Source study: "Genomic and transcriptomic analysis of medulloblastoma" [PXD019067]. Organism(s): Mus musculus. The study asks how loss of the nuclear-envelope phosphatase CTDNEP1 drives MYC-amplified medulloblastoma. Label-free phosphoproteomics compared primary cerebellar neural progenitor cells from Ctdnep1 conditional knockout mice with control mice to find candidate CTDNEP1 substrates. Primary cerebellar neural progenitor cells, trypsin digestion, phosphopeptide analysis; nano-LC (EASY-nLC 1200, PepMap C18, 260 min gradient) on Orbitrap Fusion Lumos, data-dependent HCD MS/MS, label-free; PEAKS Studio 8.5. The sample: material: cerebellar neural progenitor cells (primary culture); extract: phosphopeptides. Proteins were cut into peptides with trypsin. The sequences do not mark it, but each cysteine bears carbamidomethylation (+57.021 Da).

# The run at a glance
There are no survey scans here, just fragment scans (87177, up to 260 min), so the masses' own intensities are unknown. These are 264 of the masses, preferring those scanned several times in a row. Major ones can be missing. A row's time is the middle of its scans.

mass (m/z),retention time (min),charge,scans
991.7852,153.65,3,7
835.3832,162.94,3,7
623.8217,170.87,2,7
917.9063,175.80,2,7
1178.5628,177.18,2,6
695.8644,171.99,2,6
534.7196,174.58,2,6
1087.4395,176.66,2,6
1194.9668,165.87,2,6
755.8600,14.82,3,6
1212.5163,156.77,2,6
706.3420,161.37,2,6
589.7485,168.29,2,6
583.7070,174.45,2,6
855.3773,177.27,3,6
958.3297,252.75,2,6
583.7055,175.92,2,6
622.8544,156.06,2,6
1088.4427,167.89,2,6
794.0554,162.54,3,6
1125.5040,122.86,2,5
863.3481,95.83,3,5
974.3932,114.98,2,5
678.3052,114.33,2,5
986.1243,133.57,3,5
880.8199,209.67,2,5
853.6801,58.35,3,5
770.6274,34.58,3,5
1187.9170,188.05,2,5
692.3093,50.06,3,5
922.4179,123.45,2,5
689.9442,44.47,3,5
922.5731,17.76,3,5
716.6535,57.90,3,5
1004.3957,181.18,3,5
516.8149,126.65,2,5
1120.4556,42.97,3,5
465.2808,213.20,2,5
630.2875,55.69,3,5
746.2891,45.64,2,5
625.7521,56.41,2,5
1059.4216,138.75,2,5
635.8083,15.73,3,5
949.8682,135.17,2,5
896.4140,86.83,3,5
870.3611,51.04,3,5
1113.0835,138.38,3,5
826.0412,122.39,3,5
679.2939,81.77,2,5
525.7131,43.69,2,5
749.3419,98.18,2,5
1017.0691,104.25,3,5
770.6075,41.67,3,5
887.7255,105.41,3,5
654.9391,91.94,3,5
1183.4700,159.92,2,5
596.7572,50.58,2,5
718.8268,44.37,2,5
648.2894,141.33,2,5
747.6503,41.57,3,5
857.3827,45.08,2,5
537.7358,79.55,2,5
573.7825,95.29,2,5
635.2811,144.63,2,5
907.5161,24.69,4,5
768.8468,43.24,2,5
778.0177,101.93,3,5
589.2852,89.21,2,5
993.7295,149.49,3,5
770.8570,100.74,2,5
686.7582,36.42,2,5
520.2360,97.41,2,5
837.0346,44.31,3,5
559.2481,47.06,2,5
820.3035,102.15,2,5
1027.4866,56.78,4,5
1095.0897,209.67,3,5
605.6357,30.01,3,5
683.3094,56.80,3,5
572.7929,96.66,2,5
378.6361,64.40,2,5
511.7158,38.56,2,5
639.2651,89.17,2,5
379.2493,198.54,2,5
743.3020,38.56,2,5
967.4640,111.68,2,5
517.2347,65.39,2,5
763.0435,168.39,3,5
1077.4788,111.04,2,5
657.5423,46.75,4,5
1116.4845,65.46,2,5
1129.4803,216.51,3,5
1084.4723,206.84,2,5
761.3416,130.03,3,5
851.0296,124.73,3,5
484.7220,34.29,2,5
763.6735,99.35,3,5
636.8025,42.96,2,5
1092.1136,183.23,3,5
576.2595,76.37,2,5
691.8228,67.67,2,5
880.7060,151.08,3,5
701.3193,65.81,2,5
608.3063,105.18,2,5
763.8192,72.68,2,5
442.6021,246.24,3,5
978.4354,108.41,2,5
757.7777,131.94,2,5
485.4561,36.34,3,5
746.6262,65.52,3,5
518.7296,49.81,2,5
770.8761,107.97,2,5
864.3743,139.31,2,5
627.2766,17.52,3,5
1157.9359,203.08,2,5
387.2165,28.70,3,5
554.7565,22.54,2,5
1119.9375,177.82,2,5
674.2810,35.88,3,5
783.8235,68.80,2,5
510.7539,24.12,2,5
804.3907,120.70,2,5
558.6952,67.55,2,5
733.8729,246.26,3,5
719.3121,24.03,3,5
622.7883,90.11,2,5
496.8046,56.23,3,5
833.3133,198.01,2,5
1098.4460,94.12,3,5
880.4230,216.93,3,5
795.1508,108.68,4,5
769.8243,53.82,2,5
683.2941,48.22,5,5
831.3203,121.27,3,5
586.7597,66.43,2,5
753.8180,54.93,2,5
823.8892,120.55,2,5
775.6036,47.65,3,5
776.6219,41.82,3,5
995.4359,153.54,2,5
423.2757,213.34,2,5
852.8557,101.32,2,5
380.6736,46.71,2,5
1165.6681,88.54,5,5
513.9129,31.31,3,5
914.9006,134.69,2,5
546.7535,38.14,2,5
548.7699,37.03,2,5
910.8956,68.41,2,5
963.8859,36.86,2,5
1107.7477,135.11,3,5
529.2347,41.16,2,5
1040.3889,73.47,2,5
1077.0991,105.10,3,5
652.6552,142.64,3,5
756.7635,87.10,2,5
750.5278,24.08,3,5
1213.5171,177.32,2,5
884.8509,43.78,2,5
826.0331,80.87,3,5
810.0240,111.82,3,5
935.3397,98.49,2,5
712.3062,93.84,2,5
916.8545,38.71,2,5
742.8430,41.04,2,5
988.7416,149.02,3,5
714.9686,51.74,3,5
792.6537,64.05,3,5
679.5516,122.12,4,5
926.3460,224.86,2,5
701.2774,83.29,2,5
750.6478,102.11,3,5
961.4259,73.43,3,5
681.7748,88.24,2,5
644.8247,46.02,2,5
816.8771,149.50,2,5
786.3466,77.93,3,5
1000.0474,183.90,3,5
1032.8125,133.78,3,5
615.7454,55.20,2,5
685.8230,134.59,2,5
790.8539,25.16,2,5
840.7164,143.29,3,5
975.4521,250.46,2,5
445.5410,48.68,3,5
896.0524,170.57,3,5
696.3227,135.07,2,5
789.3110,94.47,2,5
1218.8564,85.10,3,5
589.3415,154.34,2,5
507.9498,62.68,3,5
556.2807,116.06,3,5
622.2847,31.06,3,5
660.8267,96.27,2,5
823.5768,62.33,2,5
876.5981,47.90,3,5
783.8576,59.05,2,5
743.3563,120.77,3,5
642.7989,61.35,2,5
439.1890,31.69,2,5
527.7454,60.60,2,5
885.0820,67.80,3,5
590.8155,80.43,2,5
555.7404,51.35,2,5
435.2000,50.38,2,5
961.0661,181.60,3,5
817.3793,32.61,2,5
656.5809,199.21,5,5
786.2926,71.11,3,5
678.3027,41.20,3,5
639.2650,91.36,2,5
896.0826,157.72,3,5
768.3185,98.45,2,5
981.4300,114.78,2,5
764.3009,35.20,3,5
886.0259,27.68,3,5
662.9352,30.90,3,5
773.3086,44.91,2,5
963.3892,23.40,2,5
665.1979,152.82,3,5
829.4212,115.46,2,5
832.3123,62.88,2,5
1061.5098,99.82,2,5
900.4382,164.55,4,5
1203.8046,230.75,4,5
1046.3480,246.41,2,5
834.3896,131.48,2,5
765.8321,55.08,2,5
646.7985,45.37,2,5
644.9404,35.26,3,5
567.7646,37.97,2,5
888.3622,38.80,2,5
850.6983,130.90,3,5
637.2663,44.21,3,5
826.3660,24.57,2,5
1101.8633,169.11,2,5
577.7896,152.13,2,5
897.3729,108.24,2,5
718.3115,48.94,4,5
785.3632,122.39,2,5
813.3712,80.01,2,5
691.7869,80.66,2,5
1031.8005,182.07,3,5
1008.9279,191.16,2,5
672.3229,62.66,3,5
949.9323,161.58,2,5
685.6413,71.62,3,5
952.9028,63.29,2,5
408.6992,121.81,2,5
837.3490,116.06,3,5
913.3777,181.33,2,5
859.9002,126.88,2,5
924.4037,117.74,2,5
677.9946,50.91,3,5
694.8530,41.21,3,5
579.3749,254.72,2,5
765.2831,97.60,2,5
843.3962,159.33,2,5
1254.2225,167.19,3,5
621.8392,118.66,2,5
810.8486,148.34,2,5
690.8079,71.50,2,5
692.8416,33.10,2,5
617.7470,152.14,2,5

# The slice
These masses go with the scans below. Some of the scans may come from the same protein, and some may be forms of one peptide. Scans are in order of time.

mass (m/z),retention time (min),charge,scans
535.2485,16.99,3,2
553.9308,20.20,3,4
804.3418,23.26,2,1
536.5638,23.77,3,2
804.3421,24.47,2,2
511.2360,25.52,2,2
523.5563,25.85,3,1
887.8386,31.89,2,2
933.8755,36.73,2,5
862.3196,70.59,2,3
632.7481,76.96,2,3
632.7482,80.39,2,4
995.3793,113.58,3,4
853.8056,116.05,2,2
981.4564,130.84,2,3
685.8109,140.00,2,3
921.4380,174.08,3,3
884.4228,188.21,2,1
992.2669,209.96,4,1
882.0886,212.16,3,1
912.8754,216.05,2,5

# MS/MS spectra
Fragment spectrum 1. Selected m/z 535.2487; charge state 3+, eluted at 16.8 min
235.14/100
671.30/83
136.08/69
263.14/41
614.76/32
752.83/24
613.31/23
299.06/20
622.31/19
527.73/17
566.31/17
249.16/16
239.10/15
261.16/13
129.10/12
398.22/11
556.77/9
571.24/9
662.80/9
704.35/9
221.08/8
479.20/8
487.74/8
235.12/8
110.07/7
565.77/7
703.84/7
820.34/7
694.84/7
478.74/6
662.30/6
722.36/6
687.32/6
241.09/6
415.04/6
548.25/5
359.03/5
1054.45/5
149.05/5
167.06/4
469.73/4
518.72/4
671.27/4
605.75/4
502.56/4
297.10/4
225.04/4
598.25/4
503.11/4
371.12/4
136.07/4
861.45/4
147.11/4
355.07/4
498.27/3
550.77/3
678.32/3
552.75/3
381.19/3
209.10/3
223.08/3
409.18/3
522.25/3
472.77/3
Putative IDs: {"VYISSPHSS(+79.97)PAHNK": 0.75, "VYISSPHS(+79.97)SPAHNK": 0.25}
The peaks do not settle the modification site.
Peak assignments (top candidate):
235.14/100 = a2
671.30/83 = y12 2+
136.08/69 = imm. Y
263.14/41 = b2
614.76/32 = y11 2+
752.83/24 = y13 2+
613.31/23 = ?
299.06/20 = ?
622.31/19 = y12-H3PO4 2+
527.73/17 = y9 2+
566.31/17 = y5
249.16/16 = ?
239.10/15 = ?
261.16/13 = y2
129.10/12 = y1-H2O
398.22/11 = y3
556.77/9 = ?
571.24/9 = y10 2+
662.80/9 = y12-H2O 2+ 13C
704.35/9 = y13-H3PO4 2+ 13C
221.08/8 = ?
479.20/8 = y8 2+
487.74/8 = ?
235.12/8 = internal PH
110.07/7 = imm. H
565.77/7 = y11-H3PO4 2+
703.84/7 = y13-H3PO4 2+
820.34/7 = y7
694.84/7 = ?
478.74/6 = y9-H3PO4 2+
662.30/6 = y12-H2O 2+
722.36/6 = y7-H3PO4
687.32/6 = ?
241.09/6 = ?
415.04/6 = ?
548.25/5 = ?
359.03/5 = ?
1054.45/5 = y9
149.05/5 = ?
167.06/4 = ?
469.73/4 = ?
518.72/4 = y9-H2O 2+
671.27/4 = ?
605.75/4 = y11-H2O 2+
502.56/4 = ?
297.10/4 = ?
225.04/4 = ?
598.25/4 = ?
503.11/4 = ?
371.12/4 = ?
136.07/4 = ?
861.45/4 = ?
147.11/4 = y1
355.07/4 = ?
498.27/3 = ?
550.77/3 = ?
678.32/3 = ?
552.75/3 = ?
381.19/3 = y3-NH3
209.10/3 = internal AH
223.08/3 = ?
409.18/3 = internal SSPH
522.25/3 = y10-H3PO4 2+
472.77/3 = ?

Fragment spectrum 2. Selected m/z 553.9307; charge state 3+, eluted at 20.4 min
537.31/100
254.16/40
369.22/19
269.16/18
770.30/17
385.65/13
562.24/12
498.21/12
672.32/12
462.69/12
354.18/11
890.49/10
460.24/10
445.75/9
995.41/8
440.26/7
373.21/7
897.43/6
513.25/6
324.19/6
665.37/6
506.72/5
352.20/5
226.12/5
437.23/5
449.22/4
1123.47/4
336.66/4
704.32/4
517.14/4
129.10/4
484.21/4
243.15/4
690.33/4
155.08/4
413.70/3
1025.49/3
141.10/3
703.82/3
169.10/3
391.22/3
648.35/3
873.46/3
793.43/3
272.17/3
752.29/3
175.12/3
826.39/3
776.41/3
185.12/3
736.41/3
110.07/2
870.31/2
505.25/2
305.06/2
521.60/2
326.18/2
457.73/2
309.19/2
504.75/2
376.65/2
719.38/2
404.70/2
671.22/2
Putative IDs: {"RPHS(+79.97)PDPGAQPAPPR": 0.99}
Peak assignments:
537.31/100 = y5
254.16/40 = b2
369.22/19 = y3
269.16/18 = y5 2+
770.30/17 = b6
385.65/13 = b6 2+
562.24/12 = b10 2+
498.21/12 = b9 2+
672.32/12 = b6-H3PO4
462.69/12 = b8 2+
354.18/11 = internal PGAQ
890.49/10 = y9
460.24/10 = b4-H3PO4
445.75/9 = y9 2+
995.41/8 = b9
440.26/7 = y4
373.21/7 = b3-H2O
897.43/6 = b9-H3PO4
513.25/6 = b10-H3PO4 2+
324.19/6 = ?
665.37/6 = y6
506.72/5 = ?
352.20/5 = y3-NH3
226.12/5 = internal QP
437.23/5 = y9-NH3 2+
449.22/4 = b9-H3PO4 2+
1123.47/4 = b10
336.66/4 = b6-H3PO4 2+
704.32/4 = y13 2+ 13C
517.14/4 = internal HS(+79.97)PD
129.10/4 = ?
484.21/4 = ?
243.15/4 = ?
690.33/4 = ?
155.08/4 = internal PG
413.70/3 = b8-H3PO4 2+
1025.49/3 = b10-H3PO4
141.10/3 = internal PA-CO
703.82/3 = y13 2+
169.10/3 = internal PA
391.22/3 = b3
648.35/3 = y6-NH3
873.46/3 = y9-NH3
793.43/3 = y8
272.17/3 = y2
752.29/3 = b6-H2O
175.12/3 = y1
826.39/3 = b8-H3PO4
776.41/3 = y8-NH3
185.12/3 = y3 2+
736.41/3 = y7
110.07/2 = imm. H
870.31/2 = ?
505.25/2 = ?
305.06/2 = internal HS(+79.97)
521.60/2 = ?
326.18/2 = ?
457.73/2 = ?
309.19/2 = ?
504.75/2 = ?
376.65/2 = b6-H2O 2+
719.38/2 = y7-NH3
404.70/2 = ?
671.22/2 = ?

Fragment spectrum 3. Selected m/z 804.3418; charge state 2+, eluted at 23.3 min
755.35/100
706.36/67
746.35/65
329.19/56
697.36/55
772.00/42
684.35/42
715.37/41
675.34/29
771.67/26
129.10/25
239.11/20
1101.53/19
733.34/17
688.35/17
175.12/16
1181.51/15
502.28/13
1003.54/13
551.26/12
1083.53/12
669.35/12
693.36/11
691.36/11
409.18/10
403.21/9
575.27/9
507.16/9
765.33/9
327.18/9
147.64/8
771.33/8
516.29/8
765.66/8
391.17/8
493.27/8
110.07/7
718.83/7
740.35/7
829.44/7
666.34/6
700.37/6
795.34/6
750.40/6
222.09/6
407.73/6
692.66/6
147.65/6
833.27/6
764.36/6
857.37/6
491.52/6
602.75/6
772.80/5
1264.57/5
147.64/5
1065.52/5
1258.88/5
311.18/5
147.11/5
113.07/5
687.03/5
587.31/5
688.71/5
Putative IDs: {"THTS(+79.97)PPRAPSS(+79.97)PGR": 0.85}
Peak assignments:
755.35/100 = p-H3PO4 2+
706.36/67 = ?
746.35/65 = ?
329.19/56 = y3
697.36/55 = ?
772.00/42 = ?
684.35/42 = ?
715.37/41 = ?
675.34/29 = ?
771.67/26 = ?
129.10/25 = ?
239.11/20 = b2
1101.53/19 = y10
733.34/17 = ?
688.35/17 = ?
175.12/16 = y1
1181.51/15 = b11-H3PO4
502.28/13 = y10-H3PO4 2+
1003.54/13 = y10-H3PO4
551.26/12 = y10 2+
1083.53/12 = ?
669.35/12 = ?
693.36/11 = ?
691.36/11 = ?
409.18/10 = b4-H3PO4
403.21/9 = ?
575.27/9 = ?
507.16/9 = b4
765.33/9 = ?
327.18/9 = ?
147.64/8 = ?
771.33/8 = ?
516.29/8 = ?
765.66/8 = ?
391.17/8 = ?
493.27/8 = ?
110.07/7 = imm. H
718.83/7 = ?
740.35/7 = ?
829.44/7 = ?
666.34/6 = ?
700.37/6 = ?
795.34/6 = p-H2O 2+
750.40/6 = ?
222.09/6 = ?
407.73/6 = ?
692.66/6 = ?
147.65/6 = ?
833.27/6 = ?
764.36/6 = ?
857.37/6 = b7
491.52/6 = ?
602.75/6 = ?
772.80/5 = ?
1264.57/5 = ?
147.64/5 = ?
1065.52/5 = ?
1258.88/5 = ?
311.18/5 = y3-H2O
147.11/5 = ?
113.07/5 = ?
687.03/5 = ?
587.31/5 = ?
688.71/5 = ?

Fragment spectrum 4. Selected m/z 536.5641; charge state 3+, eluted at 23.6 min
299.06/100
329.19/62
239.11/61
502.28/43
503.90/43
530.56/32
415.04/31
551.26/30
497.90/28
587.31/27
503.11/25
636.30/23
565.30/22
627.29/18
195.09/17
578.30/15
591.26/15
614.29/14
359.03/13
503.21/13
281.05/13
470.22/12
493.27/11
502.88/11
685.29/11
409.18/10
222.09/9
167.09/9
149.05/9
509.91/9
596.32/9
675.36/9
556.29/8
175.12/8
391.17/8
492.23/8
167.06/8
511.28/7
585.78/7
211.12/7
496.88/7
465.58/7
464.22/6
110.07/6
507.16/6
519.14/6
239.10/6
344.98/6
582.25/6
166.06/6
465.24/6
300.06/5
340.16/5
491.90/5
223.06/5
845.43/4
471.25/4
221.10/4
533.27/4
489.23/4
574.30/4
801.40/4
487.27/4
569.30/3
Same neutral mass as scan 3, in a different charge state and at about the same time. The peaks in common include that scan's b2, b4, y1, y3 and y10 2+.
Putative IDs: {"THTS(+79.97)PPRAPSS(+79.97)PGR": 0.70, "THTS(+79.97)PPRAPS(+79.97)SPGR": 0.20}
The peaks do not settle the modification site.
Peak assignments (top candidate):
299.06/100 = ?
329.19/62 = y3
239.11/61 = b2
502.28/43 = y10-H3PO4 2+
503.90/43 = p-H3PO4 3+
530.56/32 = p-H2O 3+
415.04/31 = ?
551.26/30 = y10 2+
497.90/28 = ?
587.31/27 = ?
503.11/25 = ?
636.30/23 = y12-H3PO4 2+
565.30/22 = ?
627.29/18 = ?
195.09/17 = ?
578.30/15 = ?
591.26/15 = b11-H3PO4 2+
614.29/14 = ?
359.03/13 = ?
503.21/13 = y13 3+ 13C
281.05/13 = ?
470.22/12 = ?
493.27/11 = ?
502.88/11 = y13 3+
685.29/11 = y12 2+
409.18/10 = b4-H3PO4
222.09/9 = ?
167.09/9 = ?
149.05/9 = ?
509.91/9 = ?
596.32/9 = ?
675.36/9 = ?
556.29/8 = ?
175.12/8 = y1
391.17/8 = ?
492.23/8 = ?
167.06/8 = ?
511.28/7 = ?
585.78/7 = y11-H3PO4 2+
211.12/7 = a2
496.88/7 = ?
465.58/7 = ?
464.22/6 = ?
110.07/6 = imm. H
507.16/6 = b4
519.14/6 = ?
239.10/6 = ?
344.98/6 = ?
582.25/6 = ?
166.06/6 = ?
465.24/6 = ?
300.06/5 = ?
340.16/5 = b3
491.90/5 = ?
223.06/5 = ?
845.43/4 = ?
471.25/4 = ?
221.10/4 = b2-H2O
533.27/4 = ?
489.23/4 = ?
574.30/4 = ?
801.40/4 = ?
487.27/4 = ?
569.30/3 = ?

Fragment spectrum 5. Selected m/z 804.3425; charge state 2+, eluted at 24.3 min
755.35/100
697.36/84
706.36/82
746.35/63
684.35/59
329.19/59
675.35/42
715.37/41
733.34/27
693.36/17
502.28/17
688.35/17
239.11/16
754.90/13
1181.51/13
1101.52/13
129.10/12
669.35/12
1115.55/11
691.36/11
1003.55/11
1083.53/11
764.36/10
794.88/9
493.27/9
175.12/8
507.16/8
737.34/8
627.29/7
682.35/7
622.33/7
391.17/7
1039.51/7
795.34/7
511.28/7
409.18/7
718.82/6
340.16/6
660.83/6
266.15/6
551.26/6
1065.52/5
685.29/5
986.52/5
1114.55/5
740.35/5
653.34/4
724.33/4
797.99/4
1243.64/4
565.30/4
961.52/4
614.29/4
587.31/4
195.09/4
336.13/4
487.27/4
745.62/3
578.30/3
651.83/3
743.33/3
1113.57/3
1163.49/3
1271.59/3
The same precursor as scan 3. The peaks in common include that scan's b2, b4, y1, y3, y10 and y10 2+.
Putative IDs: {"THTS(+79.97)PPRAPSS(+79.97)PGR": 0.85}
Peak assignments:
755.35/100 = p-H3PO4 2+
697.36/84 = ?
706.36/82 = ?
746.35/63 = ?
684.35/59 = ?
329.19/59 = y3
675.35/42 = ?
715.37/41 = ?
733.34/27 = ?
693.36/17 = ?
502.28/17 = y10-H3PO4 2+
688.35/17 = ?
239.11/16 = b2
754.90/13 = ?
1181.51/13 = b11-H3PO4
1101.52/13 = y10
129.10/12 = ?
669.35/12 = ?
1115.55/11 = ?
691.36/11 = ?
1003.55/11 = y10-H3PO4
1083.53/11 = ?
764.36/10 = ?
794.88/9 = ?
493.27/9 = ?
175.12/8 = y1
507.16/8 = b4
737.34/8 = ?
627.29/7 = ?
682.35/7 = ?
622.33/7 = ?
391.17/7 = ?
1039.51/7 = ?
795.34/7 = p-H2O 2+
511.28/7 = ?
409.18/7 = b4-H3PO4
718.82/6 = ?
340.16/6 = b3
660.83/6 = ?
266.15/6 = ?
551.26/6 = y10 2+
1065.52/5 = ?
685.29/5 = y12 2+
986.52/5 = ?
1114.55/5 = ?
740.35/5 = ?
653.34/4 = y7-H3PO4
724.33/4 = ?
797.99/4 = ?
1243.64/4 = ?
565.30/4 = ?
961.52/4 = ?
614.29/4 = ?
587.31/4 = ?
195.09/4 = ?
336.13/4 = ?
487.27/4 = ?
745.62/3 = ?
578.30/3 = ?
651.83/3 = ?
743.33/3 = ?
1113.57/3 = ?
1163.49/3 = ?
1271.59/3 = y12-H3PO4

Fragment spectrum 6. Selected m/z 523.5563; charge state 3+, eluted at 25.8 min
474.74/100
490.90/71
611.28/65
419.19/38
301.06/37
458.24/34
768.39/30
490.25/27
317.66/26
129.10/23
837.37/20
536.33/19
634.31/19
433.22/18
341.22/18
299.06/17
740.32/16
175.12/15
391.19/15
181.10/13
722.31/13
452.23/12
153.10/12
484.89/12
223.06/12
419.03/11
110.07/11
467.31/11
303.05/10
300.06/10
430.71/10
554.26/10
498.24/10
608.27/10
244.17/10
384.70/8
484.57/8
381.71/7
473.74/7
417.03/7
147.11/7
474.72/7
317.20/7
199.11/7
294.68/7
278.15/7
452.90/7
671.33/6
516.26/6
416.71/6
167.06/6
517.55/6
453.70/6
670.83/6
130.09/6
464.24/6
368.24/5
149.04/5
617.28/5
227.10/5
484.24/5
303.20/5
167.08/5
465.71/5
Putative IDs: {"KRT(+79.97)VS(+79.97)PEGYSER": 0.99}
Peak assignments:
474.74/100 = ?
490.90/71 = p-H3PO4 3+
611.28/65 = y5
419.19/38 = y7 2+
301.06/37 = ?
458.24/34 = ?
768.39/30 = ?
490.25/27 = ?
317.66/26 = b5-H3PO4 2+
129.10/23 = ?
837.37/20 = y7
536.33/19 = ?
634.31/19 = b5-H3PO4
433.22/18 = ?
341.22/18 = ?
299.06/17 = ?
740.32/16 = y6
175.12/15 = y1
391.19/15 = y3
181.10/13 = ?
722.31/13 = y6-H2O
452.23/12 = ?
153.10/12 = ?
484.89/12 = ?
223.06/12 = ?
419.03/11 = ?
110.07/11 = ?
467.31/11 = b4-H3PO4
303.05/10 = ?
300.06/10 = ?
430.71/10 = b7-H3PO4 2+
554.26/10 = y4
498.24/10 = ?
608.27/10 = ?
244.17/10 = ?
384.70/8 = ?
484.57/8 = ?
381.71/7 = ?
473.74/7 = ?
417.03/7 = ?
147.11/7 = ?
474.72/7 = ?
317.20/7 = ?
199.11/7 = ?
294.68/7 = ?
278.15/7 = ?
452.90/7 = ?
671.33/6 = ?
516.26/6 = ?
416.71/6 = ?
167.06/6 = ?
517.55/6 = p-H2O 3+
453.70/6 = y8-H3PO4 2+
670.83/6 = ?
130.09/6 = ?
464.24/6 = ?
368.24/5 = b3-H3PO4
149.04/5 = ?
617.28/5 = ?
227.10/5 = ?
484.24/5 = ?
303.20/5 = ?
167.08/5 = ?
465.71/5 = ?

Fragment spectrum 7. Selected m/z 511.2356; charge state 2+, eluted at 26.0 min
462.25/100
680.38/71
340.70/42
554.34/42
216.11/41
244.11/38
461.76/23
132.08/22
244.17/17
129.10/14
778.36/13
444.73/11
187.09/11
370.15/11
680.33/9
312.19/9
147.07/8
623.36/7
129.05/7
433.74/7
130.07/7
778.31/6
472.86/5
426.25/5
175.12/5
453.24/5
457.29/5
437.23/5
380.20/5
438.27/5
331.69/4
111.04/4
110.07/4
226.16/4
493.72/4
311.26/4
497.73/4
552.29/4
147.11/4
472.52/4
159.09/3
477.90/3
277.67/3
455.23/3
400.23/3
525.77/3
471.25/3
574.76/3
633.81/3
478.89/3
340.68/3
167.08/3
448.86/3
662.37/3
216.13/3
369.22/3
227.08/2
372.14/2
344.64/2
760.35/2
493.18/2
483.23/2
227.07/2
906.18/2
Putative IDs: {"GWGS(+79.97)PGRPK": 0.99}
Peak assignments:
462.25/100 = p-H3PO4 2+
680.38/71 = y7-H3PO4
340.70/42 = y7-H3PO4 2+
554.34/42 = y5
216.11/41 = a2
244.11/38 = b2
461.76/23 = ?
132.08/22 = ?
244.17/17 = y2
129.10/14 = y1-H2O
778.36/13 = y7
444.73/11 = ?
187.09/11 = ?
370.15/11 = b4-H3PO4
680.33/9 = b7-H3PO4
312.19/9 = y6-H3PO4 2+
147.07/8 = ?
623.36/7 = y6-H3PO4
129.05/7 = ?
433.74/7 = y8-H3PO4 2+
130.07/7 = ?
778.31/6 = b7
472.86/5 = ?
426.25/5 = ?
175.12/5 = ?
453.24/5 = ?
457.29/5 = y4
437.23/5 = ?
380.20/5 = ?
438.27/5 = ?
331.69/4 = ?
111.04/4 = ?
110.07/4 = ?
226.16/4 = y2-H2O
493.72/4 = ?
311.26/4 = ?
497.73/4 = ?
552.29/4 = ?
147.11/4 = y1
472.52/4 = ?
159.09/3 = imm. W
477.90/3 = ?
277.67/3 = y5 2+
455.23/3 = ?
400.23/3 = ?
525.77/3 = ?
471.25/3 = ?
574.76/3 = ?
633.81/3 = ?
478.89/3 = ?
340.68/3 = ?
167.08/3 = ?
448.86/3 = ?
662.37/3 = ?
216.13/3 = ?
369.22/3 = ?
227.08/2 = ?
372.14/2 = ?
344.64/2 = ?
760.35/2 = y7-H2O
493.18/2 = ?
483.23/2 = ?
227.07/2 = ?
906.18/2 = ?

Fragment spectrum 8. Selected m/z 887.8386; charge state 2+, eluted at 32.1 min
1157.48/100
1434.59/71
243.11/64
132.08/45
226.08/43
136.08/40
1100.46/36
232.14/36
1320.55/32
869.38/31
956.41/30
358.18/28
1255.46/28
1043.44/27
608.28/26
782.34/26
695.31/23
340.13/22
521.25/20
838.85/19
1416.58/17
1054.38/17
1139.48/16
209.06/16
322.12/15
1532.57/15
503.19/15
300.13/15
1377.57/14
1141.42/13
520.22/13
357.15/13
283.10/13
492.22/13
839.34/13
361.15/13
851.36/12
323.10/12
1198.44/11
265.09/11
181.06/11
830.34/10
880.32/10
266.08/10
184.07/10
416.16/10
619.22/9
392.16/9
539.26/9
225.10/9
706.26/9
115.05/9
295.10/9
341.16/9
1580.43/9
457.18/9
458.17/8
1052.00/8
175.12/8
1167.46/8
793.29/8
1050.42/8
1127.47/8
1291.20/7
Putative IDs: {"NQGGYGGSSSSSSYGS(+79.97)GR": 0.99}
Peak assignments:
1157.48/100 = y13-H3PO4
1434.59/71 = y16-H3PO4
243.11/64 = b2
132.08/45 = ?
226.08/43 = b2-NH3
136.08/40 = imm. Y
1100.46/36 = y12-H3PO4
232.14/36 = y2
1320.55/32 = y14-H3PO4
869.38/31 = y9-H3PO4
956.41/30 = y10-H3PO4
358.18/28 = y4-H3PO4
1255.46/28 = y13
1043.44/27 = y11-H3PO4
608.28/26 = y6-H3PO4
782.34/26 = y8-H3PO4
695.31/23 = y7-H3PO4
340.13/22 = b4-NH3
521.25/20 = y5-H3PO4
838.85/19 = p-H3PO4 2+
1416.58/17 = ?
1054.38/17 = y10
1139.48/16 = ?
209.06/16 = ?
322.12/15 = ?
1532.57/15 = y16
503.19/15 = b5-NH3
300.13/15 = b3
1377.57/14 = y15-H3PO4
1141.42/13 = y11
520.22/13 = b5
357.15/13 = b4
283.10/13 = b3-NH3
492.22/13 = a5
839.34/13 = ?
361.15/13 = ?
851.36/12 = ?
323.10/12 = ?
1198.44/11 = y12
265.09/11 = ?
181.06/11 = ?
830.34/10 = ?
880.32/10 = y8
266.08/10 = ?
184.07/10 = ?
416.16/10 = ?
619.22/9 = y5
392.16/9 = ?
539.26/9 = ?
225.10/9 = b2-H2O
706.26/9 = y6
115.05/9 = internal GG
295.10/9 = ?
341.16/9 = ?
1580.43/9 = ?
457.18/9 = ?
458.17/8 = ?
1052.00/8 = ?
175.12/8 = y1
1167.46/8 = ?
793.29/8 = y7
1050.42/8 = ?
1127.47/8 = ?
1291.20/7 = ?

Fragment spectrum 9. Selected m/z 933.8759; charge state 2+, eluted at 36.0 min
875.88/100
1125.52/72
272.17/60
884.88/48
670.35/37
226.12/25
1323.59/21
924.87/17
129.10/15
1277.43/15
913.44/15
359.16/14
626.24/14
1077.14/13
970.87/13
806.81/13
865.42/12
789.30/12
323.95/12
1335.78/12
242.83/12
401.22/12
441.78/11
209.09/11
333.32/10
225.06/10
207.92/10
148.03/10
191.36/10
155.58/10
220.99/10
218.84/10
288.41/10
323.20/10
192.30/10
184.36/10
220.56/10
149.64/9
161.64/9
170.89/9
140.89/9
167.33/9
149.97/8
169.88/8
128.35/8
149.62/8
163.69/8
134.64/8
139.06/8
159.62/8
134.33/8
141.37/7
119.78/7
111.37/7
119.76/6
Putative IDs: {"DKDSS(+79.97)EPDENPATEPR": 0.70, "DKDS(+79.97)SEPDENPATEPR": 0.20}
The peaks do not settle the modification site.
Peak assignments (top candidate):
875.88/100 = ?
1125.52/72 = y10
272.17/60 = y2
884.88/48 = p-H3PO4 2+
670.35/37 = y6
226.12/25 = b2-H2O
1323.59/21 = y12-H3PO4
924.87/17 = p-H2O 2+
129.10/15 = ?
1277.43/15 = b11-NH3
913.44/15 = y8
359.16/14 = b3
626.24/14 = ?
1077.14/13 = ?
970.87/13 = ?
806.81/13 = ?
865.42/12 = ?
789.30/12 = ?
323.95/12 = ?
1335.78/12 = ?
242.83/12 = ?
401.22/12 = y3
441.78/11 = ?
209.09/11 = ?
333.32/10 = ?
225.06/10 = ?
207.92/10 = ?
148.03/10 = ?
191.36/10 = ?
155.58/10 = ?
220.99/10 = ?
218.84/10 = ?
288.41/10 = ?
323.20/10 = ?
192.30/10 = ?
184.36/10 = ?
220.56/10 = ?
149.64/9 = ?
161.64/9 = ?
170.89/9 = ?
140.89/9 = ?
167.33/9 = ?
149.97/8 = ?
169.88/8 = ?
128.35/8 = ?
149.62/8 = ?
163.69/8 = ?
134.64/8 = ?
139.06/8 = ?
159.62/8 = ?
134.33/8 = ?
141.37/7 = ?
119.78/7 = ?
111.37/7 = ?
119.76/6 = ?

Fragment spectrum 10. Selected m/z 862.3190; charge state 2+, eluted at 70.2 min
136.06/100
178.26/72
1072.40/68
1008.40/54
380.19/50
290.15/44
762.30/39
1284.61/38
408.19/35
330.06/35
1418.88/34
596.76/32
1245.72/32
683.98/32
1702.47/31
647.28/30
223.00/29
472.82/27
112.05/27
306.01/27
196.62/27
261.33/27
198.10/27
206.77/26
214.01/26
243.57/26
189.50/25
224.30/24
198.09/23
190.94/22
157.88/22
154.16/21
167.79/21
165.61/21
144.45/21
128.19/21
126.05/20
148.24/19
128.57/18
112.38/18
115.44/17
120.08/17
Putative IDs: {"QNS(+79.97)LEYM(+15.99)DQNDDR": 0.90}
Peak assignments:
136.06/100 = ?
178.26/72 = ?
1072.40/68 = y8
1008.40/54 = y8-CH4SO
380.19/50 = ?
290.15/44 = y2
762.30/39 = y6
1284.61/38 = ?
408.19/35 = ?
330.06/35 = ?
1418.88/34 = ?
596.76/32 = ?
1245.72/32 = ?
683.98/32 = ?
1702.47/31 = ?
647.28/30 = y5
223.00/29 = ?
472.82/27 = ?
112.05/27 = ?
306.01/27 = ?
196.62/27 = ?
261.33/27 = ?
198.10/27 = ?
206.77/26 = ?
214.01/26 = ?
243.57/26 = ?
189.50/25 = ?
224.30/24 = ?
198.09/23 = ?
190.94/22 = ?
157.88/22 = ?
154.16/21 = ?
167.79/21 = ?
165.61/21 = ?
144.45/21 = ?
128.19/21 = ?
126.05/20 = ?
148.24/19 = ?
128.57/18 = ?
112.38/18 = ?
115.44/17 = ?
120.08/17 = ?

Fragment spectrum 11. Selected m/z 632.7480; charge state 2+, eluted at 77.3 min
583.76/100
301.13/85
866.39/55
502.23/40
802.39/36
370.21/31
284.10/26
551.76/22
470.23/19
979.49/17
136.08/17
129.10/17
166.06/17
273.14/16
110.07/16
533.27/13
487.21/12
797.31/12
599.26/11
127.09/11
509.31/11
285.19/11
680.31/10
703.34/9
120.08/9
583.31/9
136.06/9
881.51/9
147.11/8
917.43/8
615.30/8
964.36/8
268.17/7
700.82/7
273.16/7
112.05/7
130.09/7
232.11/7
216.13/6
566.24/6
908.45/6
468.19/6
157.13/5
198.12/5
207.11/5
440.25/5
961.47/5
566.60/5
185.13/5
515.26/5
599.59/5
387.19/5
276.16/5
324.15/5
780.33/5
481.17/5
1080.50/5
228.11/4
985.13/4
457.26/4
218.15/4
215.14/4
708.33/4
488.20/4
Putative IDs: {"YHWM(+15.99)YPGS(+79.97)K": 0.99}
Peak assignments:
583.76/100 = p-H3PO4 2+
301.13/85 = b2
866.39/55 = y7-H3PO4
502.23/40 = y8-H3PO4 2+
802.39/36 = ?
370.21/31 = y4-H3PO4
284.10/26 = ?
551.76/22 = ?
470.23/19 = ?
979.49/17 = ?
136.08/17 = imm. Y
129.10/17 = y1-H2O
166.06/17 = ?
273.14/16 = a2
110.07/16 = imm. H
533.27/13 = y5-H3PO4
487.21/12 = b3
797.31/12 = b5
599.26/11 = ?
127.09/11 = ?
509.31/11 = ?
285.19/11 = ?
680.31/10 = y6-H3PO4
703.34/9 = ?
120.08/9 = ?
583.31/9 = ?
136.06/9 = ?
881.51/9 = ?
147.11/8 = y1
917.43/8 = ?
615.30/8 = ?
964.36/8 = y7
268.17/7 = ?
700.82/7 = ?
273.16/7 = y3-H3PO4
112.05/7 = ?
130.09/7 = y1-NH3
232.11/7 = ?
216.13/6 = y2-H3PO4
566.24/6 = ?
908.45/6 = ?
468.19/6 = y4
157.13/5 = ?
198.12/5 = ?
207.11/5 = ?
440.25/5 = ?
961.47/5 = ?
566.60/5 = ?
185.13/5 = ?
515.26/5 = ?
599.59/5 = ?
387.19/5 = ?
276.16/5 = ?
324.15/5 = internal HW
780.33/5 = ?
481.17/5 = ?
1080.50/5 = ?
228.11/4 = ?
985.13/4 = ?
457.26/4 = ?
218.15/4 = ?
215.14/4 = ?
708.33/4 = ?
488.20/4 = ?

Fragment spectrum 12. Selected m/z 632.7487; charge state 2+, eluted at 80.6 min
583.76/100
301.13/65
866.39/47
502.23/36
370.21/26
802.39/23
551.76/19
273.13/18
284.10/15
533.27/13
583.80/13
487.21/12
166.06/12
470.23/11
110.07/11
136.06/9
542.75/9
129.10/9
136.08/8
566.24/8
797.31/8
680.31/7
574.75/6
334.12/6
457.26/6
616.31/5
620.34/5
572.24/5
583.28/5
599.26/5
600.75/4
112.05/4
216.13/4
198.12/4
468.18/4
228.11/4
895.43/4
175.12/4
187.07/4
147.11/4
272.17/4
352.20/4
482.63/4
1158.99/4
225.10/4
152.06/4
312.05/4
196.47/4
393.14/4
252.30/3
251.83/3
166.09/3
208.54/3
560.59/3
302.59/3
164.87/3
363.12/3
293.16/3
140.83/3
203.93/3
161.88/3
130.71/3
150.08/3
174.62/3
Same precursor as scan 11, but 3 min later. The peaks in common include that scan's b2, b3, b5, y1 and y4.
Putative IDs: {"YHWM(+15.99)YPGS(+79.97)K": 0.99}
Peak assignments:
583.76/100 = p-H3PO4 2+
301.13/65 = b2
866.39/47 = y7-H3PO4
502.23/36 = y8-H3PO4 2+
370.21/26 = y4-H3PO4
802.39/23 = ?
551.76/19 = ?
273.13/18 = a2
284.10/15 = ?
533.27/13 = y5-H3PO4
583.80/13 = ?
487.21/12 = b3
166.06/12 = ?
470.23/11 = ?
110.07/11 = imm. H
136.06/9 = ?
542.75/9 = ?
129.10/9 = y1-H2O
136.08/8 = imm. Y
566.24/8 = ?
797.31/8 = b5
680.31/7 = y6-H3PO4
574.75/6 = ?
334.12/6 = internal WM(+15.99)
457.26/6 = ?
616.31/5 = ?
620.34/5 = ?
572.24/5 = ?
583.28/5 = ?
599.26/5 = ?
600.75/4 = p-CH4SO 2+
112.05/4 = ?
216.13/4 = y2-H3PO4
198.12/4 = ?
468.18/4 = y4
228.11/4 = ?
895.43/4 = ?
175.12/4 = ?
187.07/4 = ?
147.11/4 = y1
272.17/4 = ?
352.20/4 = ?
482.63/4 = ?
1158.99/4 = ?
225.10/4 = ?
152.06/4 = ?
312.05/4 = ?
196.47/4 = ?
393.14/4 = ?
252.30/3 = ?
251.83/3 = ?
166.09/3 = ?
208.54/3 = ?
560.59/3 = ?
302.59/3 = ?
164.87/3 = ?
363.12/3 = ?
293.16/3 = ?
140.83/3 = ?
203.93/3 = ?
161.88/3 = ?
130.71/3 = ?
150.08/3 = ?
174.62/3 = ?

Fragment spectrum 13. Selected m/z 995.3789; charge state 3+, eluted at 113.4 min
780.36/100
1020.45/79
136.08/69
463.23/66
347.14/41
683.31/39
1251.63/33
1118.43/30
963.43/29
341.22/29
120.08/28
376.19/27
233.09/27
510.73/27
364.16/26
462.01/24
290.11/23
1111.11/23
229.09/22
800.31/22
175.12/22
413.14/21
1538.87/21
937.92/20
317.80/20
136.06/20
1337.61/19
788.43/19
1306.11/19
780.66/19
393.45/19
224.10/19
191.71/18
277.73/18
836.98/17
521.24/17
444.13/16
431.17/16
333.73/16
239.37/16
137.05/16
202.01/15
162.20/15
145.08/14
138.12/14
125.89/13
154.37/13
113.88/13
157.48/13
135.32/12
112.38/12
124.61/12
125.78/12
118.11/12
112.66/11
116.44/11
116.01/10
Putative IDs: {"GGGGYGGSGDGYNGFGNDGGYGGGS(+79.97)PGYSGGSR": 0.90}
Peak assignments:
780.36/100 = y8
1020.45/79 = y12-H3PO4
136.08/69 = imm. Y
463.23/66 = y5
347.14/41 = ?
683.31/39 = y7
1251.63/33 = ?
1118.43/30 = y12
963.43/29 = y11-H3PO4
341.22/29 = ?
120.08/28 = imm. F
376.19/27 = y4
233.09/27 = ?
510.73/27 = y12-H3PO4 2+
364.16/26 = ?
462.01/24 = ?
290.11/23 = ?
1111.11/23 = ?
229.09/22 = b4
800.31/22 = ?
175.12/22 = y1
413.14/21 = ?
1538.87/21 = ?
937.92/20 = ?
317.80/20 = ?
136.06/20 = ?
1337.61/19 = ?
788.43/19 = ?
1306.11/19 = ?
780.66/19 = ?
393.45/19 = ?
224.10/19 = ?
191.71/18 = ?
277.73/18 = ?
836.98/17 = ?
521.24/17 = ?
444.13/16 = ?
431.17/16 = b6-H2O
333.73/16 = ?
239.37/16 = ?
137.05/16 = ?
202.01/15 = ?
162.20/15 = ?
145.08/14 = ?
138.12/14 = ?
125.89/13 = ?
154.37/13 = ?
113.88/13 = ?
157.48/13 = ?
135.32/12 = ?
112.38/12 = ?
124.61/12 = ?
125.78/12 = ?
118.11/12 = ?
112.66/11 = ?
116.44/11 = ?
116.01/10 = ?

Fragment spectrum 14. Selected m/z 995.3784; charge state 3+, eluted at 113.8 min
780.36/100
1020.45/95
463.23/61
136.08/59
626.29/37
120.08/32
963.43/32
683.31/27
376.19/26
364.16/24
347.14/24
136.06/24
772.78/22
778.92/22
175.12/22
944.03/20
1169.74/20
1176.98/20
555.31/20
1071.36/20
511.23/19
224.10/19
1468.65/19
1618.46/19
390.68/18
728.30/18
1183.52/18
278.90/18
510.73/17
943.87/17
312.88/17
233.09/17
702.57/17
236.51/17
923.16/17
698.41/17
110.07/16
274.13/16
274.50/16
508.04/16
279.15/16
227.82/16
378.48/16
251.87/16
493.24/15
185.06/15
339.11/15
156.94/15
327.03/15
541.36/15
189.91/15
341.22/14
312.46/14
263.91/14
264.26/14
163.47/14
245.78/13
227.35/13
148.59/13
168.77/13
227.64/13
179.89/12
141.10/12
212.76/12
Same precursor as scan 13 and at about the same time. Shared peaks include that scan's y1, y4, y5, y7 and y8.
Putative IDs: {"GGGGYGGSGDGYNGFGNDGGYGGGS(+79.97)PGYSGGSR": 0.90}
Peak assignments:
780.36/100 = y8
1020.45/95 = y12-H3PO4
463.23/61 = y5
136.08/59 = imm. Y
626.29/37 = y6
120.08/32 = imm. F
963.43/32 = y11-H3PO4
683.31/27 = y7
376.19/26 = y4
364.16/24 = ?
347.14/24 = ?
136.06/24 = ?
772.78/22 = ?
778.92/22 = ?
175.12/22 = y1
944.03/20 = ?
1169.74/20 = ?
1176.98/20 = ?
555.31/20 = ?
1071.36/20 = ?
511.23/19 = y12-H3PO4 2+ 13C
224.10/19 = ?
1468.65/19 = ?
1618.46/19 = ?
390.68/18 = y8 2+
728.30/18 = ?
1183.52/18 = y13-H3PO4
278.90/18 = ?
510.73/17 = y12-H3PO4 2+
943.87/17 = ?
312.88/17 = ?
233.09/17 = ?
702.57/17 = ?
236.51/17 = ?
923.16/17 = ?
698.41/17 = ?
110.07/16 = ?
274.13/16 = ?
274.50/16 = ?
508.04/16 = ?
279.15/16 = ?
227.82/16 = ?
378.48/16 = ?
251.87/16 = ?
493.24/15 = ?
185.06/15 = ?
339.11/15 = ?
156.94/15 = ?
327.03/15 = ?
541.36/15 = ?
189.91/15 = ?
341.22/14 = ?
312.46/14 = ?
263.91/14 = ?
264.26/14 = ?
163.47/14 = ?
245.78/13 = ?
227.35/13 = ?
148.59/13 = ?
168.77/13 = ?
227.64/13 = ?
179.89/12 = ?
141.10/12 = ?
212.76/12 = ?

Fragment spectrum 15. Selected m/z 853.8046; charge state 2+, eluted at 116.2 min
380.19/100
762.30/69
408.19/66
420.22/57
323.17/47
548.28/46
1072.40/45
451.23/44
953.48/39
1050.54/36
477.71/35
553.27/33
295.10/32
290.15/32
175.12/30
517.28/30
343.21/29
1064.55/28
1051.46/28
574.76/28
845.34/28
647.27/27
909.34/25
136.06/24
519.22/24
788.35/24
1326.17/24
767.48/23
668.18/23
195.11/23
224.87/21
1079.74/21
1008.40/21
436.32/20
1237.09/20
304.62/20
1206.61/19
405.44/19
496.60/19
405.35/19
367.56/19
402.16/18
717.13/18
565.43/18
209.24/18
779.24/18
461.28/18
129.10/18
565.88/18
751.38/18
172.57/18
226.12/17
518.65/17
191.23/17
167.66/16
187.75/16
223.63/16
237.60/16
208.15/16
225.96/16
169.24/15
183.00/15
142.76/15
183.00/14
Compared with scan 10, the neutral mass is about 17.03 Da lighter. Shared peaks include that scan's y2, y5, y6 and y8.
Putative IDs: {"(-17.03)-QNS(+79.97)LEYM(+15.99)DQNDDR": 0.99}
Peak assignments:
380.19/100 = ?
762.30/69 = y6
408.19/66 = b4-H3PO4
420.22/57 = ?
323.17/47 = ?
548.28/46 = ?
1072.40/45 = y8
451.23/44 = ?
953.48/39 = ?
1050.54/36 = ?
477.71/35 = ?
553.27/33 = ?
295.10/32 = b3-H3PO4
290.15/32 = y2
175.12/30 = y1
517.28/30 = ?
343.21/29 = ?
1064.55/28 = ?
1051.46/28 = ?
574.76/28 = ?
845.34/28 = y7-CH4SO
647.27/27 = y5
909.34/25 = y7
136.06/24 = ?
519.22/24 = y4
788.35/24 = ?
1326.17/24 = ?
767.48/23 = ?
668.18/23 = ?
195.11/23 = ?
224.87/21 = ?
1079.74/21 = ?
1008.40/21 = y8-CH4SO
436.32/20 = ?
1237.09/20 = ?
304.62/20 = ?
1206.61/19 = ?
405.44/19 = ?
496.60/19 = ?
405.35/19 = ?
367.56/19 = ?
402.16/18 = ?
717.13/18 = ?
565.43/18 = ?
209.24/18 = ?
779.24/18 = ?
461.28/18 = ?
129.10/18 = ?
565.88/18 = ?
751.38/18 = ?
172.57/18 = ?
226.12/17 = ?
518.65/17 = ?
191.23/17 = ?
167.66/16 = ?
187.75/16 = ?
223.63/16 = ?
237.60/16 = ?
208.15/16 = ?
225.96/16 = ?
169.24/15 = ?
183.00/15 = ?
142.76/15 = ?
183.00/14 = ?

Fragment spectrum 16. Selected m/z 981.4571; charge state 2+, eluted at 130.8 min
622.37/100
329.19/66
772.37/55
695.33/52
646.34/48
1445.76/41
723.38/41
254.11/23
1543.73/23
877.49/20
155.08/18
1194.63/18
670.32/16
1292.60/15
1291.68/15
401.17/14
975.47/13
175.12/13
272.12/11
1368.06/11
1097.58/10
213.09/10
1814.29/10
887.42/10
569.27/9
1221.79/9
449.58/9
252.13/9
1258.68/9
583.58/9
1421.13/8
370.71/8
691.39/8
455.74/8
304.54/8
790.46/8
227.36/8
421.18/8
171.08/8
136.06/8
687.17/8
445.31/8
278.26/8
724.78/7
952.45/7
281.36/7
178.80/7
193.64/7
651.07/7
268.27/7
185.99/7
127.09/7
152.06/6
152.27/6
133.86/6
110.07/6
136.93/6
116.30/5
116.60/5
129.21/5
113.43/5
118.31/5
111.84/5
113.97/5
Putative IDs: {"STTEPGPPGYSVS(+79.97)PPVPGR": 0.99}
Peak assignments:
622.37/100 = y6
329.19/66 = y3
772.37/55 = y15 2+
695.33/52 = y13 2+
646.34/48 = y13-H3PO4 2+
1445.76/41 = y15-H3PO4
723.38/41 = y15-H3PO4 2+
254.11/23 = ?
1543.73/23 = y15
877.49/20 = y9-H3PO4
155.08/18 = internal PG
1194.63/18 = y12-H3PO4
670.32/16 = ?
1292.60/15 = y12
1291.68/15 = y13-H3PO4
401.17/14 = b4-H2O
975.47/13 = y9
175.12/13 = y1
272.12/11 = b3-H2O
1368.06/11 = ?
1097.58/10 = y11-H3PO4
213.09/10 = ?
1814.29/10 = ?
887.42/10 = y17 2+
569.27/9 = internal PGPPGY
1221.79/9 = ?
449.58/9 = ?
252.13/9 = internal PGP
1258.68/9 = ?
583.58/9 = ?
1421.13/8 = ?
370.71/8 = ?
691.39/8 = y7-H3PO4
455.74/8 = ?
304.54/8 = ?
790.46/8 = y8-H3PO4
227.36/8 = ?
421.18/8 = ?
171.08/8 = b2-H2O
136.06/8 = ?
687.17/8 = ?
445.31/8 = ?
278.26/8 = ?
724.78/7 = ?
952.45/7 = ?
281.36/7 = ?
178.80/7 = ?
193.64/7 = ?
651.07/7 = ?
268.27/7 = ?
185.99/7 = ?
127.09/7 = internal PG-CO
152.06/6 = ?
152.27/6 = ?
133.86/6 = ?
110.07/6 = ?
136.93/6 = ?
116.30/5 = ?
116.60/5 = ?
129.21/5 = ?
113.43/5 = ?
118.31/5 = ?
111.84/5 = ?
113.97/5 = ?

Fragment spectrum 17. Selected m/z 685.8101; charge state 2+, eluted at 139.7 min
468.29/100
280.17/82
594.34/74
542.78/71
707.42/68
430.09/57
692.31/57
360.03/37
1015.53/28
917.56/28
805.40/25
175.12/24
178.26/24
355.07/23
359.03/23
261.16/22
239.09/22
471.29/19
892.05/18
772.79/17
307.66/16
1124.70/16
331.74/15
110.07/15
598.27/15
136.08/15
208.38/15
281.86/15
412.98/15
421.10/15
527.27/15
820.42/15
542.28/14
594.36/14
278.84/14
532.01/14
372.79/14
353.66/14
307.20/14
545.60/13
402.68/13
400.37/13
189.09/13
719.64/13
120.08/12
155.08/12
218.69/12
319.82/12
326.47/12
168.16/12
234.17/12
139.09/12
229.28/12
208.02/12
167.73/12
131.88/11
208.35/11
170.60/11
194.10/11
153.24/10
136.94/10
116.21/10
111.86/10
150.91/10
Putative IDs: {"STS(+79.97)PIIGS(+79.97)PPVR": 0.99}
Peak assignments:
468.29/100 = y4
280.17/82 = ?
594.34/74 = y6-H3PO4
542.78/71 = y10-H3PO4 2+
707.42/68 = y7-H3PO4
430.09/57 = ?
692.31/57 = y6
360.03/37 = ?
1015.53/28 = y9
917.56/28 = y9-H3PO4
805.40/25 = y7
175.12/24 = y1
178.26/24 = ?
355.07/23 = ?
359.03/23 = ?
261.16/22 = ?
239.09/22 = ?
471.29/19 = ?
892.05/18 = ?
772.79/17 = ?
307.66/16 = ?
1124.70/16 = ?
331.74/15 = ?
110.07/15 = ?
598.27/15 = ?
136.08/15 = ?
208.38/15 = ?
281.86/15 = ?
412.98/15 = ?
421.10/15 = ?
527.27/15 = ?
820.42/15 = ?
542.28/14 = ?
594.36/14 = ?
278.84/14 = ?
532.01/14 = ?
372.79/14 = ?
353.66/14 = ?
307.20/14 = ?
545.60/13 = ?
402.68/13 = ?
400.37/13 = ?
189.09/13 = b2
719.64/13 = ?
120.08/12 = ?
155.08/12 = ?
218.69/12 = ?
319.82/12 = ?
326.47/12 = ?
168.16/12 = ?
234.17/12 = ?
139.09/12 = ?
229.28/12 = ?
208.02/12 = ?
167.73/12 = ?
131.88/11 = ?
208.35/11 = ?
170.60/11 = ?
194.10/11 = ?
153.24/10 = ?
136.94/10 = ?
116.21/10 = ?
111.86/10 = ?
150.91/10 = ?

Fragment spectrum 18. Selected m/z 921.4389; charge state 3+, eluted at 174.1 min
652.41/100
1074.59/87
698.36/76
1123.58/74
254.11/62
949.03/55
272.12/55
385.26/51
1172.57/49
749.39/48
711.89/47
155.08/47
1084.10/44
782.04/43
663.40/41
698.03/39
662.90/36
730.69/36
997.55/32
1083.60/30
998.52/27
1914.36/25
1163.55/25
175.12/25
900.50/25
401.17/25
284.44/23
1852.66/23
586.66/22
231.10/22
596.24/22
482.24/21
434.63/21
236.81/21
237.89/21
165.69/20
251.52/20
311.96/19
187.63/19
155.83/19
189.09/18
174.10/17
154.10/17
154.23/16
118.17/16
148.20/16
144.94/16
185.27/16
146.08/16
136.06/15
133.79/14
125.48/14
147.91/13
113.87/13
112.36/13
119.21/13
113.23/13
Putative IDs: {"STTEPGPPGYSVS(+79.97)PPVPGRS(+79.97)PGLPIR": 0.40, "STTEPGPPGY(+79.97)SVSPPVPGRS(+79.97)PGLPIR": 0.10, "STTEPGPPGYS(+79.97)VSPPVPGRS(+79.97)PGLPIR": 0.10}
The peaks do not settle the modification site.
Peak assignments (top candidate):
652.41/100 = y6
1074.59/87 = ?
698.36/76 = ?
1123.58/74 = y22-H3PO4 2+
254.11/62 = ?
949.03/55 = ?
272.12/55 = b3-H2O
385.26/51 = y3
1172.57/49 = y22 2+
749.39/48 = ?
711.89/47 = y13 2+
155.08/47 = ?
1084.10/44 = ?
782.04/43 = ?
663.40/41 = y13-H3PO4 2+ 13C
698.03/39 = ?
662.90/36 = y13-H3PO4 2+
730.69/36 = ?
997.55/32 = ?
1083.60/30 = ?
998.52/27 = ?
1914.36/25 = ?
1163.55/25 = y22-H2O 2+
175.12/25 = y1
900.50/25 = ?
401.17/25 = b4-H2O
284.44/23 = ?
1852.66/23 = ?
586.66/22 = ?
231.10/22 = ?
596.24/22 = ?
482.24/21 = ?
434.63/21 = ?
236.81/21 = ?
237.89/21 = ?
165.69/20 = ?
251.52/20 = ?
311.96/19 = ?
187.63/19 = ?
155.83/19 = ?
189.09/18 = b2
174.10/17 = ?
154.10/17 = ?
154.23/16 = ?
118.17/16 = ?
148.20/16 = ?
144.94/16 = ?
185.27/16 = ?
146.08/16 = ?
136.06/15 = ?
133.79/14 = ?
125.48/14 = ?
147.91/13 = ?
113.87/13 = ?
112.36/13 = ?
119.21/13 = ?
113.23/13 = ?

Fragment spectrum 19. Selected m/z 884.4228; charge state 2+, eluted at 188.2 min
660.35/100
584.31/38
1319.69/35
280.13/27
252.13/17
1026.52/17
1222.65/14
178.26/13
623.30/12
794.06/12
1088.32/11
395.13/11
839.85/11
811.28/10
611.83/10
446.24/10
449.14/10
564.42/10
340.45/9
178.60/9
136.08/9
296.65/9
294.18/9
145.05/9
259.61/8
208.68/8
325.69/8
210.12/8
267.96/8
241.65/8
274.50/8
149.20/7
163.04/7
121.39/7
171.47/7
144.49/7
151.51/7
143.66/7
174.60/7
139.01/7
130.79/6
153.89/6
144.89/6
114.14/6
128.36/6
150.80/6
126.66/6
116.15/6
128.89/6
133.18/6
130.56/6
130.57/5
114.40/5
Putative IDs: {"(+42.01)-AS(+79.97)PAPPVAEELPGPASR": 0.90}
Peak assignments:
660.35/100 = y13 2+
584.31/38 = y6
1319.69/35 = y13
280.13/27 = b3-H3PO4
252.13/17 = internal PGP
1026.52/17 = y10
1222.65/14 = y12
178.26/13 = ?
623.30/12 = internal PPVAEE
794.06/12 = ?
1088.32/11 = ?
395.13/11 = ?
839.85/11 = ?
811.28/10 = ?
611.83/10 = y12 2+
446.24/10 = ?
449.14/10 = b4
564.42/10 = ?
340.45/9 = ?
178.60/9 = ?
136.08/9 = ?
296.65/9 = ?
294.18/9 = internal PPV
145.05/9 = ?
259.61/8 = ?
208.68/8 = ?
325.69/8 = ?
210.12/8 = ?
267.96/8 = ?
241.65/8 = ?
274.50/8 = ?
149.20/7 = ?
163.04/7 = ?
121.39/7 = ?
171.47/7 = ?
144.49/7 = ?
151.51/7 = ?
143.66/7 = ?
174.60/7 = ?
139.01/7 = ?
130.79/6 = ?
153.89/6 = ?
144.89/6 = ?
114.14/6 = ?
128.36/6 = ?
150.80/6 = ?
126.66/6 = ?
116.15/6 = ?
128.89/6 = ?
133.18/6 = ?
130.56/6 = ?
130.57/5 = ?
114.40/5 = ?

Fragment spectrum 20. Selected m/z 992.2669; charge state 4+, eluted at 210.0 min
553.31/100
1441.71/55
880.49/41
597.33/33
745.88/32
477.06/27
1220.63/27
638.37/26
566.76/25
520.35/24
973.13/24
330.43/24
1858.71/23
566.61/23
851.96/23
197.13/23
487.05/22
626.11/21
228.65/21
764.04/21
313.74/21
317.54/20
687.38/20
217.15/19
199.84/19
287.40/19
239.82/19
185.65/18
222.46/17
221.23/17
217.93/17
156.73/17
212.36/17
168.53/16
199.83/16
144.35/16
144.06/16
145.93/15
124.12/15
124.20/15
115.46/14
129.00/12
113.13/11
Putative IDs: {"TEPLRPSVPQN(+0.98)GNVLVQPVAAENIPVIPLS(+79.97)DSPPPSR": 0.55}
Peak assignments:
553.31/100 = y5
1441.71/55 = y13
880.49/41 = b8
597.33/33 = b5
745.88/32 = b14 2+
477.06/27 = ?
1220.63/27 = b11
638.37/26 = ?
566.76/25 = y10 2+
520.35/24 = internal PVIPL
973.13/24 = ?
330.43/24 = ?
1858.71/23 = ?
566.61/23 = ?
851.96/23 = b16 2+
197.13/23 = ?
487.05/22 = ?
626.11/21 = ?
228.65/21 = ?
764.04/21 = ?
313.74/21 = ?
317.54/20 = ?
687.38/20 = ?
217.15/19 = ?
199.84/19 = ?
287.40/19 = ?
239.82/19 = ?
185.65/18 = ?
222.46/17 = ?
221.23/17 = ?
217.93/17 = ?
156.73/17 = ?
212.36/17 = ?
168.53/16 = ?
199.83/16 = ?
144.35/16 = ?
144.06/16 = ?
145.93/15 = ?
124.12/15 = ?
124.20/15 = ?
115.46/14 = ?
129.00/12 = ?
113.13/11 = ?

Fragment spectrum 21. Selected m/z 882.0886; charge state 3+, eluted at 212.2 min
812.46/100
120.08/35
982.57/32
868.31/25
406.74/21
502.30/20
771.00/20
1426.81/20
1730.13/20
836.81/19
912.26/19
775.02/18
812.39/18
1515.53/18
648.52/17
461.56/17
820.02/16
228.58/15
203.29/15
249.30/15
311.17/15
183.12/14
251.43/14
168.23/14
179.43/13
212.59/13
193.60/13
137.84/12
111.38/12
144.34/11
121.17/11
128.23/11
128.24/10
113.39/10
Putative IDs: {"NSSGVS(+79.97)PLYSPVSFCGIPGGVLQNK": 0.20, "NSSGVSPLYS(+79.97)PVSFCGIPGGVLQNK": 0.15, "NSSGVSPLYSPVS(+79.97)FCGIPGGVLQNK": 0.05, "NSSGVSPLY(+79.97)SPVSFCGIPGGVLQNK": 0.05}
The peaks do not settle the modification site.
Peak assignments (top candidate):
812.46/100 = y8
120.08/35 = imm. F
982.57/32 = y10
868.31/25 = ?
406.74/21 = y8 2+
502.30/20 = y4
771.00/20 = ?
1426.81/20 = ?
1730.13/20 = ?
836.81/19 = ?
912.26/19 = ?
775.02/18 = ?
812.39/18 = ?
1515.53/18 = ?
648.52/17 = ?
461.56/17 = ?
820.02/16 = ?
228.58/15 = ?
203.29/15 = ?
249.30/15 = ?
311.17/15 = internal PGGV
183.12/14 = ?
251.43/14 = ?
168.23/14 = ?
179.43/13 = ?
212.59/13 = ?
193.60/13 = ?
137.84/12 = ?
111.38/12 = ?
144.34/11 = ?
121.17/11 = ?
128.23/11 = ?
128.24/10 = ?
113.39/10 = ?

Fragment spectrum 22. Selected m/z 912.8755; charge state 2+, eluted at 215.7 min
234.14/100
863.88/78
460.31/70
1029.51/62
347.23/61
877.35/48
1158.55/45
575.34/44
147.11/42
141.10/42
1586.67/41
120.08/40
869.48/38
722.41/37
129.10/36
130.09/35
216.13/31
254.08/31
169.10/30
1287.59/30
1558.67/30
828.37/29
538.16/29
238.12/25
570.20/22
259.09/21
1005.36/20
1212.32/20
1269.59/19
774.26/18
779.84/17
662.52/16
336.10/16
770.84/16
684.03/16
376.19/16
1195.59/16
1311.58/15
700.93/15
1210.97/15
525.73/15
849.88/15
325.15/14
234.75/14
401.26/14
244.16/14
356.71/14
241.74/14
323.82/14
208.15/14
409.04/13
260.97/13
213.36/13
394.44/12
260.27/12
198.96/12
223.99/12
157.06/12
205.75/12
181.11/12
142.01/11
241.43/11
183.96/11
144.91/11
Putative IDs: {"APS(+79.97)SDEECFFDLLSK": 0.80, "APSS(+79.97)DEECFFDLLSK": 0.15}
The peaks do not settle the modification site.
Peak assignments (top candidate):
234.14/100 = y2
863.88/78 = p-H3PO4 2+
460.31/70 = y4
1029.51/62 = y8
347.23/61 = y3
877.35/48 = y14 2+
1158.55/45 = y9
575.34/44 = y5
147.11/42 = y1
141.10/42 = a2
1586.67/41 = ?
120.08/40 = imm. F
869.48/38 = y7
722.41/37 = y6
129.10/36 = y1-H2O
130.09/35 = y1-NH3
216.13/31 = y2-H2O
254.08/31 = ?
169.10/30 = b2
1287.59/30 = y10
1558.67/30 = y13-H3PO4
828.37/29 = y14-H3PO4 2+
538.16/29 = b5
238.12/25 = b3-H3PO4
570.20/22 = internal CFFD
259.09/21 = internal EE
1005.36/20 = b9-H3PO4
1212.32/20 = ?
1269.59/19 = y10-H2O
774.26/18 = ?
779.84/17 = y13-H3PO4 2+
662.52/16 = ?
336.10/16 = b3
770.84/16 = ?
684.03/16 = ?
376.19/16 = internal FDL
1195.59/16 = ?
1311.58/15 = ?
700.93/15 = ?
1210.97/15 = ?
525.73/15 = ?
849.88/15 = ?
325.15/14 = b4-H3PO4
234.75/14 = ?
401.26/14 = ?
244.16/14 = ?
356.71/14 = ?
241.74/14 = ?
323.82/14 = ?
208.15/14 = ?
409.04/13 = ?
260.97/13 = ?
213.36/13 = ?
394.44/12 = ?
260.27/12 = ?
198.96/12 = ?
223.99/12 = ?
157.06/12 = ?
205.75/12 = ?
181.11/12 = ?
142.01/11 = ?
241.43/11 = ?
183.96/11 = ?
144.91/11 = ?

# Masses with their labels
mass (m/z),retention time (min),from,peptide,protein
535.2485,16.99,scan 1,VYISSPHSS(+79.97)PAHNK (site uncertain),Wdr11
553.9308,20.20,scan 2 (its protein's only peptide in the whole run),RPHS(+79.97)PDPGAQPAPPR,Selenon (rests on one peptide)
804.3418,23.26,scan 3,THTS(+79.97)PPRAPSS(+79.97)PGR,Hepacam
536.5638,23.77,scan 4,THTS(+79.97)PPRAPSS(+79.97)PGR (site uncertain),Hepacam
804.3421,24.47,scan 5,THTS(+79.97)PPRAPSS(+79.97)PGR,Hepacam
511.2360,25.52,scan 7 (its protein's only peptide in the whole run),GWGS(+79.97)PGRPK,Zswim8 (rests on one peptide)
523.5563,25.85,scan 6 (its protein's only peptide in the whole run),KRT(+79.97)VS(+79.97)PEGYSER,Nktr (rests on one peptide)
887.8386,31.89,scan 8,NQGGYGGSSSSSSYGS(+79.97)GR,Hnrnpa1
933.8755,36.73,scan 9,DKDSS(+79.97)EPDENPATEPR (site uncertain),Hepacam
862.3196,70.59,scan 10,QNS(+79.97)LEYM(+15.99)DQNDDR,Hepacam
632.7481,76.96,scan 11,YHWM(+15.99)YPGS(+79.97)K,Gpm6b
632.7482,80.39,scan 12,YHWM(+15.99)YPGS(+79.97)K,Gpm6b
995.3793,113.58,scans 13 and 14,GGGGYGGSGDGYNGFGNDGGYGGGS(+79.97)PGYSGGSR,a variant or close relative of Hnrnpa1
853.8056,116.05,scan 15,(-17.03)-QNS(+79.97)LEYM(+15.99)DQNDDR,Hepacam
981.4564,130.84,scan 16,STTEPGPPGYSVS(+79.97)PPVPGR,Hepacam
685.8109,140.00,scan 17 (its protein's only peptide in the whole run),STS(+79.97)PIIGS(+79.97)PPVR,Patl1 (rests on one peptide)
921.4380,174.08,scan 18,STTEPGPPGYSVS(+79.97)PPVPGRS(+79.97)PGLPIR (only a guess),"Hepacam, if the peptide is right"
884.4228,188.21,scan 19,(+42.01)-AS(+79.97)PAPPVAEELPGPASR,Gpsm1
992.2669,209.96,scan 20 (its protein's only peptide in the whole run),TEPLRPSVPQN(+0.98)GNVLVQPVAAENIPVIPLS(+79.97)DSPPPSR (uncertain),"Nktr, if the peptide is right (rests on one peptide)"
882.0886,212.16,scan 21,NSSGVS(+79.97)PLYSPVSFCGIPGGVLQNK (only a guess),"Wdr11, if the peptide is right"
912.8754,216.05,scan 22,APS(+79.97)SDEECFFDLLSK (site uncertain),Gpsm1

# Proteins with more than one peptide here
- Scans 3, 4, 5, 9, 10, 15 and 16: 4 peptides of Hepatic and glial cell adhesion molecule (Hepacam, Q640R3). These scans cover residues 278-290, 317-351 and 376-389 of its 418 residues. Scan 18 may belong here too.
- Scans 8, 13 and 14: 2 peptides of Heterogeneous nuclear ribonucleoprotein A1 (Hnrnpa1, P49312) or of its close relatives.
- Scans 19 and 22: 2 peptides of G-protein-signaling modulator 1 (Gpsm1, Q6IR34). These scans cover residues 2-18 and 488-502 of its 673 residues.